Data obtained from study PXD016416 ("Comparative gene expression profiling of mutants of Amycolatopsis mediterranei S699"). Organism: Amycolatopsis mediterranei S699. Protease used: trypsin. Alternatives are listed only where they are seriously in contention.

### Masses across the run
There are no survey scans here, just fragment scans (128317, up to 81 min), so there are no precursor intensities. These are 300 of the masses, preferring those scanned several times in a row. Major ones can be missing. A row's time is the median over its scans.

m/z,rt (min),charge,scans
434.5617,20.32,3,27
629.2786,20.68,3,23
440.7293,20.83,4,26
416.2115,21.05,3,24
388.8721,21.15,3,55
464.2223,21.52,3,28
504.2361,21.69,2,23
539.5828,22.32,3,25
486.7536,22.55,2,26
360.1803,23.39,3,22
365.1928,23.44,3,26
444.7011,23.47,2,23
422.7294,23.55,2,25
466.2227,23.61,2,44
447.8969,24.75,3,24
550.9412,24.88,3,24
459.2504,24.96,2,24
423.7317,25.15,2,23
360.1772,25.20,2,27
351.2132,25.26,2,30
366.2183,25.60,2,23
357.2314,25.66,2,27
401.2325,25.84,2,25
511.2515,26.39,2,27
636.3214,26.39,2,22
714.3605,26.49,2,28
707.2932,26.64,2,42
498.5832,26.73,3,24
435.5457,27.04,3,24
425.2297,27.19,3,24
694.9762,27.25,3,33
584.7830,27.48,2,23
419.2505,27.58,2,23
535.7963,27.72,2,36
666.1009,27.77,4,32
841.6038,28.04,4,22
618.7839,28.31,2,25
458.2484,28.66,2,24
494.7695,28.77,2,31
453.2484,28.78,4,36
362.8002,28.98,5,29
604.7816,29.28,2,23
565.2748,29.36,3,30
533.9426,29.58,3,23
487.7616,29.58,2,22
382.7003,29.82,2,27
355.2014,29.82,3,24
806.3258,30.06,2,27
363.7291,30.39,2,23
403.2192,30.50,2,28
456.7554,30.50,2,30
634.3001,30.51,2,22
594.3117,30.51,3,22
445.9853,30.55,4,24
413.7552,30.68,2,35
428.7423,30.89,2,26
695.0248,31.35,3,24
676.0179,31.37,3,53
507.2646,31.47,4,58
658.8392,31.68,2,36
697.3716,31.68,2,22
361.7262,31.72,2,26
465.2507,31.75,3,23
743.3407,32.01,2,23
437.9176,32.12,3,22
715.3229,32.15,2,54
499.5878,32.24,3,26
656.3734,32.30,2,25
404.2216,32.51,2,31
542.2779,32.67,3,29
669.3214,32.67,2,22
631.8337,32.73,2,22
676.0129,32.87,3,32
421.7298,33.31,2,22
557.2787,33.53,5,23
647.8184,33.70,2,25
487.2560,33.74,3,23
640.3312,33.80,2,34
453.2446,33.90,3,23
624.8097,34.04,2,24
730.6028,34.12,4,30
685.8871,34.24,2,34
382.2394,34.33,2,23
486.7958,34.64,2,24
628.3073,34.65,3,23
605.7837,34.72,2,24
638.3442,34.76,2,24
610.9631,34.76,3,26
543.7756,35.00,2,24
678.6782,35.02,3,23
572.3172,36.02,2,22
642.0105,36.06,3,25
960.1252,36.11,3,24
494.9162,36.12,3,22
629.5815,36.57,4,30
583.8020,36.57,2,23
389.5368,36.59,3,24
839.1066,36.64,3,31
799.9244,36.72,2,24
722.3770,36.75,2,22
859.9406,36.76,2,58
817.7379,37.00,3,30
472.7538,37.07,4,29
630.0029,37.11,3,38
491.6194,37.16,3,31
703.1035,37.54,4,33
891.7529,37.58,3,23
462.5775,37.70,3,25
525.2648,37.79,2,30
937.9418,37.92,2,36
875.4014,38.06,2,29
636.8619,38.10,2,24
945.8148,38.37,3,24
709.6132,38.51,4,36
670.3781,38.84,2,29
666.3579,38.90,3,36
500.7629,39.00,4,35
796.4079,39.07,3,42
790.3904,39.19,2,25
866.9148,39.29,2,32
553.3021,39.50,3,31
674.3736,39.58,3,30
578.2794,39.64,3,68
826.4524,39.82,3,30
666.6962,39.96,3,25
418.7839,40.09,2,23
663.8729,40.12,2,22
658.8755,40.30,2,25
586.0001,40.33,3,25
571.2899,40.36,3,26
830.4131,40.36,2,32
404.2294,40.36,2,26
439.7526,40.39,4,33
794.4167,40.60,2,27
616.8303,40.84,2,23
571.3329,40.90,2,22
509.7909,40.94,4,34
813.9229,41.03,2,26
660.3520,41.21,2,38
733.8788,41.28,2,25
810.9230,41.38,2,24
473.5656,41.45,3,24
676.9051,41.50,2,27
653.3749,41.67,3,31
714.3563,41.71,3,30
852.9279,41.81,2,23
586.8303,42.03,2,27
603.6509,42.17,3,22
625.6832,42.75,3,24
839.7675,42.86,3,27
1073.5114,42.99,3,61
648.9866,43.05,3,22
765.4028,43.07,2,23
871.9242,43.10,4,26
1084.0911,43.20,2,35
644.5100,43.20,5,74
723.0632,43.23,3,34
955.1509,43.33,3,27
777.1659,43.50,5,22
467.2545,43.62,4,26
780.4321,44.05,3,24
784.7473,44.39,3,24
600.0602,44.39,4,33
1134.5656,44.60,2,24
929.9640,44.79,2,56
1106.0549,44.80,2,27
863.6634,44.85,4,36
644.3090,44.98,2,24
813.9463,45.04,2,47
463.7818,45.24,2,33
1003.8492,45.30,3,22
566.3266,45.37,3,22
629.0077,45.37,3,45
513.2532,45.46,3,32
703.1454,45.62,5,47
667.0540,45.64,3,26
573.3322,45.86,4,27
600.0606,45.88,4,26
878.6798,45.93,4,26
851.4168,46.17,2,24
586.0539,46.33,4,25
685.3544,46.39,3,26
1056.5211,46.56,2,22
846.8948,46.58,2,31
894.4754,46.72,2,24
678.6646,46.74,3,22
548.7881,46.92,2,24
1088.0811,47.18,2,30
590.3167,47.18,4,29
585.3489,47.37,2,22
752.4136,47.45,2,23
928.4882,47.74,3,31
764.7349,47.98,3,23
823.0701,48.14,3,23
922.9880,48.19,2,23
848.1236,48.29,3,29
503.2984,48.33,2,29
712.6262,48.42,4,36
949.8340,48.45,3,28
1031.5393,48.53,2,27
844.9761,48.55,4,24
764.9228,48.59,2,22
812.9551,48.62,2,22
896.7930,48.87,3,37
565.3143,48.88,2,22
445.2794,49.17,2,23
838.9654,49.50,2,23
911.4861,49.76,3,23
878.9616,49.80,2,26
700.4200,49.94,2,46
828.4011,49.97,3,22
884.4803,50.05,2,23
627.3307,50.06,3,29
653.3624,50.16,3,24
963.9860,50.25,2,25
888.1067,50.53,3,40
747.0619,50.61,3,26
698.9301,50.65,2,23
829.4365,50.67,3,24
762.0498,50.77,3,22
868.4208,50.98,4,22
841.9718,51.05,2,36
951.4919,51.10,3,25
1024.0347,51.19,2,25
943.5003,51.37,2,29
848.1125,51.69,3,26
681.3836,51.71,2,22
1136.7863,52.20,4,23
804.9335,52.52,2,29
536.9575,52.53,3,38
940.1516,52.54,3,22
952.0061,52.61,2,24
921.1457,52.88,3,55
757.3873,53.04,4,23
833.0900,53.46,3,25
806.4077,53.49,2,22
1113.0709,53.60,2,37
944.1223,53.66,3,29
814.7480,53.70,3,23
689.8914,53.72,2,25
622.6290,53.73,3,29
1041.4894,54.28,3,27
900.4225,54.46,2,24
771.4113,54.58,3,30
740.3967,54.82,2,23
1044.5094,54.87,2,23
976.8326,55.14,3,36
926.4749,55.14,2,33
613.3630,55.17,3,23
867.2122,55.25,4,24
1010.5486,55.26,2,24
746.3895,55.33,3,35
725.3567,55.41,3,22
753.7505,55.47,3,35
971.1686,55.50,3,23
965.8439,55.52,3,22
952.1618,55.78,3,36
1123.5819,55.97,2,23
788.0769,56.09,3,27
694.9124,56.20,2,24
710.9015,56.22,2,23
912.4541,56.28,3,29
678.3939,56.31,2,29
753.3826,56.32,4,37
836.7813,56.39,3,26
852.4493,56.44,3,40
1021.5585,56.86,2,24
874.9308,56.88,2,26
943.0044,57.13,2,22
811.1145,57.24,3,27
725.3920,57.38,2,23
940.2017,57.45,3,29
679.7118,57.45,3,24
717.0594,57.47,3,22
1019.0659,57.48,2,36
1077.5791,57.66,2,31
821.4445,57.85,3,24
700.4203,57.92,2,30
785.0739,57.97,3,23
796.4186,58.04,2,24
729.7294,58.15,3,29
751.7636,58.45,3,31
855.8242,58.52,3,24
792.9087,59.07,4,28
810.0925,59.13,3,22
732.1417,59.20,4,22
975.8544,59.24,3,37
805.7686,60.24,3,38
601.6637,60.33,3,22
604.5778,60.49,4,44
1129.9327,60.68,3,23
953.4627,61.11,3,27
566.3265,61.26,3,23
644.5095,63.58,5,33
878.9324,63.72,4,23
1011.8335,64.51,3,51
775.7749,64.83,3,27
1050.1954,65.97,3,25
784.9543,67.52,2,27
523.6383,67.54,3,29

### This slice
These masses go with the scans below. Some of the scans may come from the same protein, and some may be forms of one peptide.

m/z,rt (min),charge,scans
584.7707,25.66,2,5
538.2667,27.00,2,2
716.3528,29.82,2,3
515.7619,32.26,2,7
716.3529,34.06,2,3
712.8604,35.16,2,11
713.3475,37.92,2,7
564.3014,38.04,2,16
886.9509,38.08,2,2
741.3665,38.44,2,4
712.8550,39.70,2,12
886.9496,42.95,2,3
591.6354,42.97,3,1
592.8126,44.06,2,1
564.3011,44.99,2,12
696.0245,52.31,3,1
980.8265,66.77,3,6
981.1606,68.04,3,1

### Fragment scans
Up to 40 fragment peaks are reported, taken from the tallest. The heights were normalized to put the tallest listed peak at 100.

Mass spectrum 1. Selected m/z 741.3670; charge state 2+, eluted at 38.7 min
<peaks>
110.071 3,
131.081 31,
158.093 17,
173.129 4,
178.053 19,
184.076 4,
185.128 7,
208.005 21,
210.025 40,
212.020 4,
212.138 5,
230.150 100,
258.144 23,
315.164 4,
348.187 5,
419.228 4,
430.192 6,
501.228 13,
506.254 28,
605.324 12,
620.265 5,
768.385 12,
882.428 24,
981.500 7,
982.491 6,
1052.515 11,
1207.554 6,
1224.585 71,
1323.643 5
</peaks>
Fragment matches:
- y3+, 348.187
- y4+, 419.228
- y5+, 506.254
- y6+, 605.324
- y7+, 768.385
- y8+, 882.428
- y9+, 981.500
- y12+, 1224.585
- y13+, 1323.643
- b2+, 258.144
- b3+, 315.164
- b4+, 430.192
- b5+, 501.228
- y12-NH3+, 1207.554
- a1+, 131.081
- a2+, 230.150
Likeliest peptide: [Carbamidomethyl]-TVGDAVNYVSANSK
Match probability: 0.75
Not ruled out: none in contention

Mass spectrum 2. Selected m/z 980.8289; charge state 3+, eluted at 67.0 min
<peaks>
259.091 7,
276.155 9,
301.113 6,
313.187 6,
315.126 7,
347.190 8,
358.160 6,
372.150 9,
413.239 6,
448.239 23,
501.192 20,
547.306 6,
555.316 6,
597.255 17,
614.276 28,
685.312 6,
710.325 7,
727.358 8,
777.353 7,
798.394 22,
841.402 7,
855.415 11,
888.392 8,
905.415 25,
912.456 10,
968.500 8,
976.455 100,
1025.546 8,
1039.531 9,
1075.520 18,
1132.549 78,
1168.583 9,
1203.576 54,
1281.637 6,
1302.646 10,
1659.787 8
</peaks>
Fragment matches:
- y2+, 276.155
- y3+, 347.190
- y4+, 448.239
- y5+, 547.306
- y7+, 777.353
- y8+, 905.415
- y9+, 976.455
- y10+, 1075.520
- y11+, 1132.549
- y12+, 1203.576
- y13+, 1302.646
- y16+, 1659.787
- b3+, 301.113
- b4+, 372.150
- b5+, 501.192
- b6+, 614.276
- b7+, 727.358
- b8+, 798.394
- b9+, 855.415
- b10+, 968.500
- b11+, 1039.531
- b12+, 1168.583
- y8-NH3+, 888.392
- b6-NH3+, 597.255
- b7-NH3+, 710.325
- int EE, 259.091
- int AGLA, 313.187
- int NAE, 315.126
- int VEE, 358.160
- int AEIV, 413.239
Likeliest peptide: ADNAEILAGLAEIVEEVAGVAQDDVTAEK
Match probability: 0.99
Not ruled out: none in contention

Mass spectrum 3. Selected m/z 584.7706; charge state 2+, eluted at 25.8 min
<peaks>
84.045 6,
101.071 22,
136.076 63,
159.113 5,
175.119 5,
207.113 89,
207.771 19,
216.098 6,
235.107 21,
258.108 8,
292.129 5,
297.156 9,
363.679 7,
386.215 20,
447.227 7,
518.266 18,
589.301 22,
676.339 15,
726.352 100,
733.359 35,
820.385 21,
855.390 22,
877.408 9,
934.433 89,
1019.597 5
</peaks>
Fragment matches:
- y1+, 175.119
- y4+, 447.227
- y5+, 518.266
- y6+, 589.301
- y7+, 676.339
- y8+, 733.359
- y9+, 820.385
- y10+, 877.408
- y11+, 934.433
- b2+, 235.107
- b3+, 292.129
- a2+, 207.113
- int GSA, 216.098
- immonium Y, 136.076
Likeliest peptide: AYGGSGSAANASR
Match probability: 0.99
Not ruled out: none in contention

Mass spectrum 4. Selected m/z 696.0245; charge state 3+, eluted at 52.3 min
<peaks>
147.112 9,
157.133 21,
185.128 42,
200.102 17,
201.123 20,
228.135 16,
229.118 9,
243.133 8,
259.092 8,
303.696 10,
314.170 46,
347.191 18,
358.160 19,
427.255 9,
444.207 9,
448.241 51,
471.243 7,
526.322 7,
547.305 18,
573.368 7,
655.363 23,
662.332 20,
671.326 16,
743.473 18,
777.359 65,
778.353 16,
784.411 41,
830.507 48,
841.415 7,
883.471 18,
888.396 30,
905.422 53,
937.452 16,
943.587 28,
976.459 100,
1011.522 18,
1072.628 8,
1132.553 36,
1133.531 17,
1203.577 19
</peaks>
Against scan 2, this peptide measures about 854.41 Da lighter. The peaks in common include that scan's y3+, y4+, y5+, y7+, y8+, y9+, y11+ and y12+. Moved by the same mass: that scan's b12+ to 314.170 (b3+ here).
Fragment matches:
- y1+, 147.112
- y3+, 347.191
- y4+, 448.241
- y5+, 547.305
- y6+, 662.332
- y7+, 777.359
- y8+, 905.422
- y9+, 976.459
- y11+, 1132.553
- y12+, 1203.577
- b2+, 185.128
- b3+, 314.170
- b4+, 427.255
- b5+, 526.322
- b6+, 655.363
- b7+, 784.411
- b8+, 883.471
- b10+, 1011.522
- y8-NH3+, 888.396
- y8-H2O++, 444.207
- a2+, 157.133
- int AQ, 200.102
- int VT, 201.123
- int VAG, 228.135
- int VE, 229.118
- int EI, 243.133
- int EE, 259.092
- int VEE, 358.160
- int EIVE, 471.243
Likeliest peptide: LAEIVEEVAGVAQDDVTAEK
Match probability: 0.99
Not ruled out: none in contention

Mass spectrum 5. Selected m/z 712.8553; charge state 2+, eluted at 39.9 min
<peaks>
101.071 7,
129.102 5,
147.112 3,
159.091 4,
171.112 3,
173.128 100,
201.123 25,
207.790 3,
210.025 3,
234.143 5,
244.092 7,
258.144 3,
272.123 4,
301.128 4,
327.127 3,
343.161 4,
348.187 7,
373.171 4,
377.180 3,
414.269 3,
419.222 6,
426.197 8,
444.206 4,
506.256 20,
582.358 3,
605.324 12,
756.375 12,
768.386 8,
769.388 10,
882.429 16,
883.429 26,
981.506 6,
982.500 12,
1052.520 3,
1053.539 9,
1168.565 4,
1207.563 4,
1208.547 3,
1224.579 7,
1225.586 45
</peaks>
Fragment matches:
- y1+, 147.112
- y2+, 234.143
- y3+, 348.187
- y4+, 419.222
- y5+, 506.256
- y6+, 605.324
- y7+, 768.386
- y8+, 882.429
- y9+, 981.506
- y12+, 1224.579
- b2+, 201.123
- b3+, 258.144
- b4+, 373.171
- b5+, 444.206
- y1-H2O+, 129.102
- y12-NH3+, 1207.563
- b5-H2O+, 426.197
- a2+, 173.128
- int AV, 171.112
- int GDA, 244.092
- int VGD, 272.123
- int VGDA, 343.161
- int VNY, 377.180
Likeliest peptide: TVGDAVNYVSANSK
Match probability: 0.99
Not ruled out: none in contention

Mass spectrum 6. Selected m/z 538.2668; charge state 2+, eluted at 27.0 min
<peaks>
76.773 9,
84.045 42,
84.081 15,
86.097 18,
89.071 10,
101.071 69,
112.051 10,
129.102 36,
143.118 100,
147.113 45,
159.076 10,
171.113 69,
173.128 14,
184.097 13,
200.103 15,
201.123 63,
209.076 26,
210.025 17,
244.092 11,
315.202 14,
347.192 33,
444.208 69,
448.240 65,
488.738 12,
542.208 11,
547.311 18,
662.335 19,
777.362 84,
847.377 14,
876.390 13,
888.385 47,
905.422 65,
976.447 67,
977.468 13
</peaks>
Relative to scan 4, the neutral mass is about 1010.53 Da lighter. Recurring here: scan 4's y1+, y3+, y4+, y5+, y6+, y7+ and y8+.
Fragment matches:
- y1+, 147.113
- y3+, 347.192
- y4+, 448.240
- y5+, 547.311
- y6+, 662.335
- y7+, 777.362
- y8+, 905.422
- b2+, 171.113
- y1-H2O+, 129.102
- y8-H2O++, 444.208
- a2+, 143.118
- int VT-CO, 173.128
- int AQ, 200.103
- int VT, 201.123
- int QD, 244.092
- immonium E-H2O, 84.045
- immonium K-NH3, 84.081
- immonium Q, 101.071
Likeliest peptide: VAQDDVTAEK
Match probability: 0.99
Not ruled out: none in contention

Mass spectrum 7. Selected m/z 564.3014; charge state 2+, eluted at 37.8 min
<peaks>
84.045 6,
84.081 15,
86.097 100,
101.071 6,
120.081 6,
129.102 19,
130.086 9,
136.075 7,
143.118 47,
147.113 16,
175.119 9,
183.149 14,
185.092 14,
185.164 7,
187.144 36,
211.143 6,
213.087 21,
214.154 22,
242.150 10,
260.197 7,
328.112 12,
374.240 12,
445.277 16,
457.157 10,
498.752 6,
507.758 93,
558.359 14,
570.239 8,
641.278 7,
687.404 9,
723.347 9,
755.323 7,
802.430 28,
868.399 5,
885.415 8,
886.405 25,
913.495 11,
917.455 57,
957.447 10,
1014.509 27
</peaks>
Fragment matches:
- y1+, 147.113
- y2+, 260.197
- y3+, 374.240
- y4+, 445.277
- y5+, 558.359
- y6+, 687.404
- y7+, 802.430
- y8+, 917.455
- y9+, 1014.509
- y9++, 507.758
- b2+, 211.143
- b5+, 570.239
- b8+, 868.399
- y1-H2O+, 129.102
- y1-NH3+, 130.086
- y9-H2O++, 498.752
- a2+, 183.149
- int PD-CO, 185.092
- int PD, 213.087
- int PDD, 328.112
- int PDDE, 457.157
- int PDDELA, 641.278
- immonium E-H2O, 84.045
- immonium K-NH3, 84.081
- immonium L/I, 86.097
Likeliest peptide: IPDDELANLK
Match probability: 0.99
Not ruled out: none in contention

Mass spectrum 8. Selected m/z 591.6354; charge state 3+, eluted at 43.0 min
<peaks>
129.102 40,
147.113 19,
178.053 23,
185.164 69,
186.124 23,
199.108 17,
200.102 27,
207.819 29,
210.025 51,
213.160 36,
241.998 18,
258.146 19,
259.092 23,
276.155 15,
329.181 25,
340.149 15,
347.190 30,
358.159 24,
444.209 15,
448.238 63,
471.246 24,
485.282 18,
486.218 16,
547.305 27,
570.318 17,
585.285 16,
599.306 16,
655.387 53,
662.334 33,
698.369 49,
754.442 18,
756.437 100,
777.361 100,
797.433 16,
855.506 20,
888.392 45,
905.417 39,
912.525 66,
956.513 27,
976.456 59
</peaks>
Compared with scan 4, this peptide measures about 313.17 Da lighter. The peaks in common include that scan's y1+, y3+, y4+, y5+, y6+, y7+, y8+ and y9+. Moved by the same mass: scan 4's b5+ to 213.160 (b2+ here), b7+ to 471.246 (b4+ here), b10+ to 698.369 (b7+ here).
Fragment matches:
- y1+, 147.113
- y2+, 276.155
- y3+, 347.190
- y4+, 448.238
- y5+, 547.305
- y6+, 662.334
- y7+, 777.361
- y8+, 905.417
- y9+, 976.456
- b2+, 213.160
- b4+, 471.246
- b5+, 570.318
- b7+, 698.369
- b8+, 797.433
- y1-H2O+, 129.102
- y2-H2O+, 258.146
- y3-H2O+, 329.181
- y8-NH3+, 888.392
- y8-H2O++, 444.209
- a2+, 185.164
- int AQ, 200.102
- int EE, 259.092
- int VEE-H2O, 340.149
- int VEE, 358.159
Likeliest peptide: IVEEVAGVAQDDVTAEK
Match probability: 0.99
Not ruled out: none in contention

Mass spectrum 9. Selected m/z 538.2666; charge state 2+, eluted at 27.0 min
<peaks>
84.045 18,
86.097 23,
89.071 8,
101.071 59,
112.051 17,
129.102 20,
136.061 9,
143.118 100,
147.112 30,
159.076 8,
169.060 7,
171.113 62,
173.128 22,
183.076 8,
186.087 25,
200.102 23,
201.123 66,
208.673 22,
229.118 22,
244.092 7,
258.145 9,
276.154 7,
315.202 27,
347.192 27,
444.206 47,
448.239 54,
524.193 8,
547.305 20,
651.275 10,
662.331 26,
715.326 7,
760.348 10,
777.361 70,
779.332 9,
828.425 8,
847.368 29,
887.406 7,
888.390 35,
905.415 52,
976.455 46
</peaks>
The same precursor as scan 6 and at about the same time. The peaks in common include that scan's b2+, y1+, y3+, y4+, y5+, y6+, y7+ and y8+.
Fragment matches:
- y1+, 147.112
- y2+, 276.154
- y3+, 347.192
- y4+, 448.239
- y5+, 547.305
- y6+, 662.331
- y7+, 777.361
- y8+, 905.415
- y9+, 976.455
- b2+, 171.113
- y1-H2O+, 129.102
- y2-H2O+, 258.145
- y8-H2O+, 887.406
- y8-NH3+, 888.390
- y8-H2O++, 444.206
- a2+, 143.118
- int VT-CO, 173.128
- int AQ, 200.102
- int VT, 201.123
- int QD, 244.092
- immonium E-H2O, 84.045
- immonium Q, 101.071
Likeliest peptide: VAQDDVTAEK
Match probability: 0.99
Not ruled out: none in contention

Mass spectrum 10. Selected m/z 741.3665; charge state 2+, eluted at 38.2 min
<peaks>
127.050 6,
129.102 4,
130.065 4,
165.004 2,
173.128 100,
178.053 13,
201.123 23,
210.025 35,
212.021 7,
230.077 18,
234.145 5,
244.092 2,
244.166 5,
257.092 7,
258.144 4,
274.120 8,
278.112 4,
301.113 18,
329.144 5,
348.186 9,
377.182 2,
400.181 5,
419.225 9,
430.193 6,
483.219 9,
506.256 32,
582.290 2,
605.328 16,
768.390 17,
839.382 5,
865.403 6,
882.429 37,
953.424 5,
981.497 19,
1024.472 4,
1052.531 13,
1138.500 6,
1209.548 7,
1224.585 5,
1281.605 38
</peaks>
Relative to scan 5, this peptide measures about 57.02 Da heavier. Shared peaks include scan 5's y2+, y3+, y4+, y5+, y6+, y7+, y8+ and y9+. Shifted by that mass: scan 5's b4+ to 430.193, y12+ to 1281.605.
Fragment matches:
- y2+, 234.145
- y3+, 348.186
- y4+, 419.225
- y5+, 506.256
- y6+, 605.328
- y7+, 768.390
- y8+, 882.429
- y9+, 981.497
- y10+, 1052.531
- y11+, 1224.585
- y12+, 1281.605
- b2+, 201.123
- b3+, 258.144
- b4+, 430.193
- y1-H2O+, 129.102
- y8-NH3+, 865.403
- b5-H2O+, 483.219
- b6-H2O+, 582.290
- a2+, 173.128
- int GD[Carbamidomethyl], 230.077
- int D[Carbamidomethyl]A, 244.092
- int NY, 278.112
- int GD[Carbamidomethyl]A, 301.113
- int VGD[Carbamidomethyl], 329.144
- int VNY, 377.182
- int VGD[Carbamidomethyl]A, 400.181
Likeliest peptide: TVGD[Carbamidomethyl]AVNYVSANSK
Match probability: 0.90
Not ruled out: none in contention

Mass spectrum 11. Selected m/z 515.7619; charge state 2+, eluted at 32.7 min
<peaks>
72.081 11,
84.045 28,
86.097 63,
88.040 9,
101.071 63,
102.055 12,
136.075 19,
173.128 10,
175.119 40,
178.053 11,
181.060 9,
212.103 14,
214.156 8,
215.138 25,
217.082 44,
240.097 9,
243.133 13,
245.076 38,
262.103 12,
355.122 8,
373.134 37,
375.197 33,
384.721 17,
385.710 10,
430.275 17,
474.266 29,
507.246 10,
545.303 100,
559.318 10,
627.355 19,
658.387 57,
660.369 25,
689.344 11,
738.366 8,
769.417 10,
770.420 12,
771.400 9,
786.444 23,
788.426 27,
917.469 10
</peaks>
Fragment matches:
- y1+, 175.119
- y3+, 375.197
- y4+, 474.266
- y5+, 545.303
- y6+, 658.387
- y7+, 786.444
- b2+, 245.076
- b3+, 373.134
- y7-NH3+, 769.417
- y7-H2O++, 384.721
- b3-H2O+, 355.122
- a1+, 88.040
- a2+, 217.082
- prec-NH3++, 507.246
- immonium V, 72.081
- immonium E-H2O, 84.045
- immonium L/I, 86.097
- immonium Q, 101.071
- immonium E, 102.055
Likeliest peptide: DEQIAVAER
Match probability: 0.99
Not ruled out: none in contention
Likely co-fragmented peptide: IEQTEAALR (2+), giving b2+ 243.133, y4+ 430.275, y5+ 559.318, y6+ 660.369, y7+ 788.426, y8+ 917.469

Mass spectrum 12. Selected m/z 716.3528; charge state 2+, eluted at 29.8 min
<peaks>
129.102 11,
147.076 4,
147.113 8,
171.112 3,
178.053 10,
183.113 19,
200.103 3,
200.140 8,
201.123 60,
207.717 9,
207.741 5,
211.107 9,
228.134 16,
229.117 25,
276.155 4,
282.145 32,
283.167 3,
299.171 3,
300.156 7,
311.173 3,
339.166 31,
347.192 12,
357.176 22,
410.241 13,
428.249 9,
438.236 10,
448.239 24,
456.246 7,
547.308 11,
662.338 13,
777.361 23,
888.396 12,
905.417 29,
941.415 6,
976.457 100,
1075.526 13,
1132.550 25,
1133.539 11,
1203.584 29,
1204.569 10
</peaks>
Relative to scan 8, this peptide measures about 341.19 Da lighter. The peaks in common include that scan's y2+, y3+, y4+, y5+, y6+, y7+, y8+ and y9+. Moved by the same mass: that scan's b5+ to 229.117 (b2+ here), b7+ to 357.176 (b4+ here), b8+ to 456.246 (b5+ here).
Fragment matches:
- y1+, 147.113
- y2+, 276.155
- y3+, 347.192
- y4+, 448.239
- y5+, 547.308
- y6+, 662.338
- y7+, 777.361
- y8+, 905.417
- y9+, 976.457
- y10+, 1075.526
- y11+, 1132.550
- y12+, 1203.584
- b2+, 229.117
- b3+, 300.156
- b4+, 357.176
- b5+, 456.246
- y1-H2O+, 129.102
- y8-NH3+, 888.396
- b2-H2O+, 211.107
- b3-H2O+, 282.145
- b4-H2O+, 339.166
- b5-H2O+, 438.236
- a2+, 201.123
- a5+, 428.249
- int VA, 171.112
- int AQ, 200.103
- int VAG, 228.134
- int VAQ, 299.171
Likeliest peptide: EVAGVAQDDVTAEK
Match probability: 0.99
Not ruled out: none in contention

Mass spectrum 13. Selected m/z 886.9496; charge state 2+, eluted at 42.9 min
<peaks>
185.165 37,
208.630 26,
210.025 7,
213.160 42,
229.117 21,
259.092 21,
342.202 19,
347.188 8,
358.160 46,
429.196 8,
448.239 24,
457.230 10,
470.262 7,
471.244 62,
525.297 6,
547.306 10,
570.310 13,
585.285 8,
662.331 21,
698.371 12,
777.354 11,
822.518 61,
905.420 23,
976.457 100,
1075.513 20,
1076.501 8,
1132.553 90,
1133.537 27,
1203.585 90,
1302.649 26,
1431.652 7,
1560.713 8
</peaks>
The same neutral mass as scan 8, at another charge and at about the same time. The peaks in common include scan 8's b7+, y3+, y4+, y5+, y6+, y7+, y8+ and y9+.
Fragment matches:
- y3+, 347.188
- y4+, 448.239
- y5+, 547.306
- y6+, 662.331
- y7+, 777.354
- y8+, 905.420
- y9+, 976.457
- y10+, 1075.513
- y11+, 1132.553
- y12+, 1203.585
- y13+, 1302.649
- y15+, 1560.713
- b2+, 213.160
- b3+, 342.202
- b4+, 471.244
- b5+, 570.310
- b7+, 698.371
- a2+, 185.165
- int VE, 229.117
- int EE, 259.092
- int VEE, 358.160
- int EEVA, 429.196
- int VEEV, 457.230
Likeliest peptide: IVEEVAGVAQDDVTAEK
Match probability: 0.99
Not ruled out: none in contention

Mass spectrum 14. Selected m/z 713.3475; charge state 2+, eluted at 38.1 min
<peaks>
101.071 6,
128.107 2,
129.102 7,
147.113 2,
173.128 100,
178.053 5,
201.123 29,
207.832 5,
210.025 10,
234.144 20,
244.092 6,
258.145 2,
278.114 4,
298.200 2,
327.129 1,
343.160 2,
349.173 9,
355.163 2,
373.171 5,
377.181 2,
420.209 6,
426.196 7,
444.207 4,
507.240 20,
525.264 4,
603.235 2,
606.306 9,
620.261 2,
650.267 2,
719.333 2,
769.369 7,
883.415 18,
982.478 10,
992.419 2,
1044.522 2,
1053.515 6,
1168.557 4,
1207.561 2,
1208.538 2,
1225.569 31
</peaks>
Relative to scan 5, the neutral mass is about 0.98 Da heavier. Shared peaks include scan 5's b2+, b3+, b4+, b5+, y1+ and y2+. Moved by the same mass: that scan's y3+ to 349.173, y4+ to 420.209, y5+ to 507.240, y6+ to 606.306, y7+ to 769.369.
Fragment matches:
- y1+, 147.113
- y2+, 234.144
- y3+, 349.173
- y4+, 420.209
- y5+, 507.240
- y6+, 606.306
- y7+, 769.369
- y8+, 883.415
- y9+, 982.478
- y10+, 1053.515
- y11+, 1168.557
- y12+, 1225.569
- b2+, 201.123
- b3+, 258.145
- b4+, 373.171
- b5+, 444.207
- y1-H2O+, 129.102
- y12-H2O+, 1207.561
- y12-NH3+, 1208.538
- b4-H2O+, 355.163
- b5-H2O+, 426.196
- b6-H2O+, 525.264
- a2+, 173.128
- int GDA, 244.092
- int NY, 278.114
- int VGDA, 343.160
- int VNY, 377.181
Likeliest peptide: TVGDAVNYVSAN[Deamidated]SK
Match probability: 0.99
Not ruled out: none in contention

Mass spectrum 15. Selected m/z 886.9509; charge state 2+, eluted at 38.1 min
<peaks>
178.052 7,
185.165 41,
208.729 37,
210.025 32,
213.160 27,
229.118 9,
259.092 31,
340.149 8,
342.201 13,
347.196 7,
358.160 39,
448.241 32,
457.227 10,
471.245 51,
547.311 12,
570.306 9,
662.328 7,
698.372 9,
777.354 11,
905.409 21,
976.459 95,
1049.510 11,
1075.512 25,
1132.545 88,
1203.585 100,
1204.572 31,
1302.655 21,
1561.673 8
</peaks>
Same precursor as scan 13, but 5 min earlier. Recurring here: that scan's y6+, y7+, y8+, y9+, y10+, y11+, y12+ and y13+.
Fragment matches:
- y3+, 347.196
- y4+, 448.241
- y5+, 547.311
- y6+, 662.328
- y7+, 777.354
- y8+, 905.409
- y9+, 976.459
- y10+, 1075.512
- y11+, 1132.545
- y12+, 1203.585
- y13+, 1302.655
- b2+, 213.160
- b3+, 342.201
- b4+, 471.245
- b5+, 570.306
- b7+, 698.372
- a2+, 185.165
- int VE, 229.118
- int EE, 259.092
- int VEE-H2O, 340.149
- int VEE, 358.160
- int VEEV, 457.227
Likeliest peptide: IVEEVAGVAQDDVTAEK
Match probability: 0.99
Not ruled out: none in contention

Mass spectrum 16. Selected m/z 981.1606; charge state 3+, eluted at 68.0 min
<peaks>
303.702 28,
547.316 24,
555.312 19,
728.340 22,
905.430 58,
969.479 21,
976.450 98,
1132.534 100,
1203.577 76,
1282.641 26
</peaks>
Against scan 2, the neutral mass is about 1.00 Da heavier. Shared peaks include scan 2's y9+, y11+ and y12+. Shifted by that mass: that scan's b7+ to 728.340, b10+ to 969.479.
Fragment matches:
- y9+, 976.450
- y11+, 1132.534
- y12+, 1203.577
- b7+, 728.340
- b10+, 969.479
- b13+, 1282.641
Likeliest peptide: ADN[Deamidated]AEILAGLAEIVEEVAGVAQDDVTAEK
Match probability: 0.80
Not ruled out: none in contention

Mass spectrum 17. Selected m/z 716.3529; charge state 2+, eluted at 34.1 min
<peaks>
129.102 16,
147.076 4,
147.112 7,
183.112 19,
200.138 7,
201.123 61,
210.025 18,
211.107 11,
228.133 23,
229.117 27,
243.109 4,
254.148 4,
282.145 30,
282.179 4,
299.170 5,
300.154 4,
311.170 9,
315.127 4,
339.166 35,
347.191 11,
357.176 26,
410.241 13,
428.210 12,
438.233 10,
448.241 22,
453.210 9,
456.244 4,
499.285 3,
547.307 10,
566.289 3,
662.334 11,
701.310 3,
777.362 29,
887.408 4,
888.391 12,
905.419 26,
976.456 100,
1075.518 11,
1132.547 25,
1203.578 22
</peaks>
Same precursor as scan 12, but 4 min later. Recurring here: that scan's y5+, y6+, y7+, y8+, y9+, y10+, y11+ and y12+.
Fragment matches:
- y1+, 147.112
- y3+, 347.191
- y4+, 448.241
- y5+, 547.307
- y6+, 662.334
- y7+, 777.362
- y8+, 905.419
- y8++, 453.210
- y9+, 976.456
- y10+, 1075.518
- y11+, 1132.547
- y12+, 1203.578
- b2+, 229.117
- b3+, 300.154
- b4+, 357.176
- b5+, 456.244
- y1-H2O+, 129.102
- y8-H2O+, 887.408
- y8-NH3+, 888.391
- b2-H2O+, 211.107
- b3-H2O+, 282.145
- b4-H2O+, 339.166
- b5-H2O+, 438.233
- a2+, 201.123
- int VAG, 228.133
- int VAQ, 299.170
- int AQD, 315.127
Likeliest peptide: EVAGVAQDDVTAEK
Match probability: 0.99
Not ruled out: none in contention

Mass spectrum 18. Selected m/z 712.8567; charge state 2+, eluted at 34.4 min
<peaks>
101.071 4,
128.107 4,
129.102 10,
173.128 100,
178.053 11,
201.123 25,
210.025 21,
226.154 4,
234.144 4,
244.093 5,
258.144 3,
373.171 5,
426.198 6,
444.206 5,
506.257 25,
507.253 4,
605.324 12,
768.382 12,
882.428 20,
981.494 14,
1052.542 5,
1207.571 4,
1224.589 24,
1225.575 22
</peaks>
The same precursor as scan 5, but 5 min earlier. Recurring here: scan 5's b5+, y2+, y5+, y6+, y7+, y8+, y9+ and y12+.
Fragment matches:
- y2+, 234.144
- y5+, 506.257
- y6+, 605.324
- y7+, 768.382
- y8+, 882.428
- y9+, 981.494
- y10+, 1052.542
- y12+, 1224.589
- b2+, 201.123
- b3+, 258.144
- b4+, 373.171
- b5+, 444.206
- y1-H2O+, 129.102
- y12-NH3+, 1207.571
- b5-H2O+, 426.198
- a2+, 173.128
- int GDA, 244.093
Likeliest peptide: TVGDAVNYVSANSK
Match probability: 0.99
Not ruled out: none in contention

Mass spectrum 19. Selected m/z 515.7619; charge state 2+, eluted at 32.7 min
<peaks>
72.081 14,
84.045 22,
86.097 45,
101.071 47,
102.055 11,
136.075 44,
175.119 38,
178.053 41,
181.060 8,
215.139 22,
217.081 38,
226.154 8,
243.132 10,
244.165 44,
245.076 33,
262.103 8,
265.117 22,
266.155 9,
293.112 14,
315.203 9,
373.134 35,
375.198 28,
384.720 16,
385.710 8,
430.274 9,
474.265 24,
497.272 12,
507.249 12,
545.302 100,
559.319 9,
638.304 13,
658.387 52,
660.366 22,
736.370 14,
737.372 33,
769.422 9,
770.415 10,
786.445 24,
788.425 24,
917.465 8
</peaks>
The same precursor as scan 11 and at about the same time. The peaks in common include that scan's b2+, b3+, y1+, y3+, y4+, y5+, y6+ and y7+.
Fragment matches:
- y1+, 175.119
- y3+, 375.198
- y4+, 474.265
- y5+, 545.302
- y6+, 658.387
- y7+, 786.445
- b2+, 245.076
- b3+, 373.134
- y7-NH3+, 769.422
- y7-H2O++, 384.720
- a2+, 217.081
- prec-NH3++, 507.249
- immonium V, 72.081
- immonium E-H2O, 84.045
- immonium L/I, 86.097
- immonium Q, 101.071
- immonium E, 102.055
Likeliest peptide: DEQIAVAER
Match probability: 0.99
Not ruled out: none in contention
Likely co-fragmented peptide: IEQTEAALR (2+), giving b2+ 243.132, y4+ 430.274, y5+ 559.319, y6+ 660.366, y7+ 788.425, y8+ 917.465

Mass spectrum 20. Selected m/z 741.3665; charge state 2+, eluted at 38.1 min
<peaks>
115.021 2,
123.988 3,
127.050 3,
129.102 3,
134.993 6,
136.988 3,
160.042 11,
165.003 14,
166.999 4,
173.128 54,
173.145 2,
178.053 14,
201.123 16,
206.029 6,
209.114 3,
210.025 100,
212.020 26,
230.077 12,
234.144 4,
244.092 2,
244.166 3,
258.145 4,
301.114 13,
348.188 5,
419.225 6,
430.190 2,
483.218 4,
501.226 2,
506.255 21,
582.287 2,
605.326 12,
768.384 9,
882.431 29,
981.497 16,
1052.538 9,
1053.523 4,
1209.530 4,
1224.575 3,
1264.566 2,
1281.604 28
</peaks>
Same precursor as scan 10 and at about the same time. Shared peaks include that scan's y5+, y6+, y7+, y8+, y9+, y10+, y11+ and y12+.
Fragment matches:
- y2+, 234.144
- y3+, 348.188
- y4+, 419.225
- y5+, 506.255
- y6+, 605.326
- y7+, 768.384
- y8+, 882.431
- y9+, 981.497
- y10+, 1052.538
- y11+, 1224.575
- y12+, 1281.604
- b2+, 201.123
- b3+, 258.145
- b4+, 430.190
- b5+, 501.226
- y1-H2O+, 129.102
- y12-NH3+, 1264.566
- b5-H2O+, 483.218
- b6-H2O+, 582.287
- a2+, 173.128
- int GD[Carbamidomethyl], 230.077
- int D[Carbamidomethyl]A, 244.092
- int GD[Carbamidomethyl]A, 301.114
Likeliest peptide: TVGD[Carbamidomethyl]AVNYVSANSK
Match probability: 0.90
Not ruled out: none in contention

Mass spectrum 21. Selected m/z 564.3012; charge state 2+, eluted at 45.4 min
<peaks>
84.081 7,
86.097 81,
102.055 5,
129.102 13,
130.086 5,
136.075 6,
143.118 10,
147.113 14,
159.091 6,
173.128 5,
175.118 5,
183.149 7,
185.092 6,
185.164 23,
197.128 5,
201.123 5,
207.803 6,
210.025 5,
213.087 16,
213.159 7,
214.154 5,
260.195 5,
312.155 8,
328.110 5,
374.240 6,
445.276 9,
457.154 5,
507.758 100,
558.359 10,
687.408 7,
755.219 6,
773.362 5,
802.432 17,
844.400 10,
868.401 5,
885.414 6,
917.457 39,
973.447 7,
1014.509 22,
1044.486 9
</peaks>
The same precursor as scan 7, but 8 min later. Shared peaks include that scan's y3+, y4+, y5+, y6+, y7+, y8+, y9+ and y9++.
Fragment matches:
- y1+, 147.113
- y2+, 260.195
- y3+, 374.240
- y4+, 445.276
- y5+, 558.359
- y6+, 687.408
- y7+, 802.432
- y8+, 917.457
- y9+, 1014.509
- y9++, 507.758
- b8+, 868.401
- y1-H2O+, 129.102
- y1-NH3+, 130.086
- a2+, 183.149
- int PD-CO, 185.092
- int PD, 213.087
- int PDDE, 457.154
- immonium K-NH3, 84.081
- immonium L/I, 86.097
- immonium E, 102.055
Likeliest peptide: IPDDELANLK
Match probability: 0.99
Not ruled out: none in contention

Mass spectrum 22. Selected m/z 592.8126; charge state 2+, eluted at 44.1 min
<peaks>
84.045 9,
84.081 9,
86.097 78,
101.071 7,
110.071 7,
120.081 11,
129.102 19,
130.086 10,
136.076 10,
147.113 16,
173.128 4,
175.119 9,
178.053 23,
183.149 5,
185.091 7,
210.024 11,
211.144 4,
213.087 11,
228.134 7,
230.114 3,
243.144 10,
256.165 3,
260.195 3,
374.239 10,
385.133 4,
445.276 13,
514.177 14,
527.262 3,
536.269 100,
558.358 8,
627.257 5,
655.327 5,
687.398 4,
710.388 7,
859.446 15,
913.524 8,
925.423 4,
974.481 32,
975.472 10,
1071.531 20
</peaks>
Relative to scan 7, this peptide measures about 57.02 Da heavier. Shared peaks include that scan's b2+, y1+, y2+, y3+, y4+, y5+ and y6+. Shifted by that mass: scan 7's b5+ to 627.257, b8+ to 925.423, y7+ to 859.446, y8+ to 974.481, y9+ to 1071.531.
Fragment matches:
- y1+, 147.113
- y2+, 260.195
- y3+, 374.239
- y4+, 445.276
- y5+, 558.358
- y6+, 687.398
- y7+, 859.446
- y8+, 974.481
- y9+, 1071.531
- y9++, 536.269
- b2+, 211.144
- b5+, 627.257
- b8+, 925.423
- y1-H2O+, 129.102
- y1-NH3+, 130.086
- y9-H2O++, 527.262
- a2+, 183.149
- int PD-CO, 185.091
- int PD, 213.087
- int NL, 228.134
- int PDD[Carbamidomethyl], 385.133
- int PDD[Carbamidomethyl]E, 514.177
- immonium E-H2O, 84.045
- immonium K-NH3, 84.081
- immonium L/I, 86.097
Likeliest peptide: IPDD[Carbamidomethyl]ELANLK
Match probability: 0.70
Not ruled out: none in contention

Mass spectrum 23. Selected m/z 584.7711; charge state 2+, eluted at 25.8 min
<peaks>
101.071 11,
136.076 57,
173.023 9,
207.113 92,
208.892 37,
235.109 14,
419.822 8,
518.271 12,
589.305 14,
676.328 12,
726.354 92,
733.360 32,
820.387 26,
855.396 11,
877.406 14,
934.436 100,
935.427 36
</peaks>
Same precursor as scan 3 and at about the same time. Shared peaks include that scan's b2+, y5+, y6+, y7+, y8+, y9+, y10+ and y11+.
Fragment matches:
- y5+, 518.271
- y6+, 589.305
- y7+, 676.328
- y8+, 733.360
- y9+, 820.387
- y10+, 877.406
- y11+, 934.436
- b2+, 235.109
- a2+, 207.113
- immonium Y, 136.076
Likeliest peptide: AYGGSGSAANASR
Match probability: 0.99
Not ruled out: none in contention

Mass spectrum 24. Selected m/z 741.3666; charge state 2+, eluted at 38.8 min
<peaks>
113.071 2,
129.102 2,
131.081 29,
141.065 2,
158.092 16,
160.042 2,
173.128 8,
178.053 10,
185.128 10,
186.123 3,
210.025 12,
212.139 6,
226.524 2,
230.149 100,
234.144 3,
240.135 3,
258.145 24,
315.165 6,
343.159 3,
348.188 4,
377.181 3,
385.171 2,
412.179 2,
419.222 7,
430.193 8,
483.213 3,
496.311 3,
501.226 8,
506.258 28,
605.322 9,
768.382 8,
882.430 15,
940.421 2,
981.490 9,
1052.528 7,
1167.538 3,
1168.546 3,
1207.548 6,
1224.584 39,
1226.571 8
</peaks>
Fragment matches:
- y2+, 234.144
- y3+, 348.188
- y4+, 419.222
- y5+, 506.258
- y6+, 605.322
- y7+, 768.382
- y8+, 882.430
- y9+, 981.490
- y10+, 1052.528
- y12+, 1224.584
- b2+, 258.145
- b3+, 315.165
- b4+, 430.193
- b5+, 501.226
- y1-H2O+, 129.102
- y12-NH3+, 1207.548
- b2-H2O+, 240.135
- b4-H2O+, 412.179
- b5-H2O+, 483.213
- a1+, 131.081
- a2+, 230.149
- int VGDA, 343.159
- int VNY, 377.181
Likeliest peptide: [Carbamidomethyl]-TVGDAVNYVSANSK
Match probability: 0.40
Not ruled out: none in contention

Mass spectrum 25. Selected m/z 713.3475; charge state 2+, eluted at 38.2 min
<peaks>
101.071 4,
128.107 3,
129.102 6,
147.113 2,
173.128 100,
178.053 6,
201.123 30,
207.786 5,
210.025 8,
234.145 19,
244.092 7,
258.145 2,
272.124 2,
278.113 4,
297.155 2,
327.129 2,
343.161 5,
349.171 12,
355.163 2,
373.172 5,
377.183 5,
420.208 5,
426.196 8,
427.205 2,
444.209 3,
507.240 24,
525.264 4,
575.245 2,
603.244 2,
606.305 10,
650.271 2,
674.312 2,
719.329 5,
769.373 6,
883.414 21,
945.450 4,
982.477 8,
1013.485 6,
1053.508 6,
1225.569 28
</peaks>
The same precursor as scan 14 and at about the same time. Recurring here: scan 14's y3+, y4+, y5+, y6+, y7+, y8+, y9+ and y12+.
Fragment matches:
- y1+, 147.113
- y2+, 234.145
- y3+, 349.171
- y4+, 420.208
- y5+, 507.240
- y6+, 606.305
- y7+, 769.373
- y8+, 883.414
- y9+, 982.477
- y12+, 1225.569
- b2+, 201.123
- b3+, 258.145
- b4+, 373.172
- b5+, 444.209
- y1-H2O+, 129.102
- b4-H2O+, 355.163
- b5-H2O+, 426.196
- b6-H2O+, 525.264
- a2+, 173.128
- int GDA, 244.092
- int VGD, 272.124
- int NY, 278.113
- int VGDA, 343.161
- int VNY, 377.183
Likeliest peptide: TVGDAVNYVSAN[Deamidated]SK
Match probability: 0.99
Not ruled out: none in contention

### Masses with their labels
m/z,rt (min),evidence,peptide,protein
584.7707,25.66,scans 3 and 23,AYGGSGSAANASR,LysM domain-containing protein (A0A9R0P6U4)
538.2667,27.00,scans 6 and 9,VAQDDVTAEK,acpP
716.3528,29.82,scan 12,EVAGVAQDDVTAEK,acpP
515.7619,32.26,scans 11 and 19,DEQIAVAER,LysM domain-containing protein (A0A9R0P6U4)
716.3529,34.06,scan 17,EVAGVAQDDVTAEK,acpP
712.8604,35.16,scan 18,TVGDAVNYVSANSK,acpP
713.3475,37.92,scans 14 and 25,TVGDAVNYVSAN[Deamidated]SK,acpP
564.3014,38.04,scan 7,IPDDELANLK,acpP
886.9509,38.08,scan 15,IVEEVAGVAQDDVTAEK,acpP
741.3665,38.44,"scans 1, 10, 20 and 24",TVGD[Carbamidomethyl]AVNYVSANSK,acpP
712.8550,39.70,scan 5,TVGDAVNYVSANSK,acpP
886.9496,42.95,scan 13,IVEEVAGVAQDDVTAEK,acpP
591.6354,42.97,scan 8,IVEEVAGVAQDDVTAEK,acpP
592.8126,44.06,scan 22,IPDD[Carbamidomethyl]ELANLK (uncertain),"acpP, if the peptide is right"
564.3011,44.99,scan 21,IPDDELANLK,acpP
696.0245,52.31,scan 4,LAEIVEEVAGVAQDDVTAEK,acpP
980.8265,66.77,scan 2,ADNAEILAGLAEIVEEVAGVAQDDVTAEK,acpP
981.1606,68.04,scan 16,ADN[Deamidated]AEILAGLAEIVEEVAGVAQDDVTAEK (uncertain),"acpP, if the peptide is right"

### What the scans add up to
- Scans 2, 4, 5, 6, 7, 8, 9, 10, 12, 13, 14, 15, 17, 18, 20, 21 and 25: 7 peptides of Acyl carrier protein (acpP, A0A9R0NU02). These scans cover residues 2-30 and 58-81 of its 81 residues. Scans 1, 16, 22 and 24 may belong here too.
- Scans 3, 11, 19 and 23: 2 peptides of LysM domain-containing protein (RAM_43720, A0A9R0P6U4). These scans cover residues 76-97 of its 215 residues.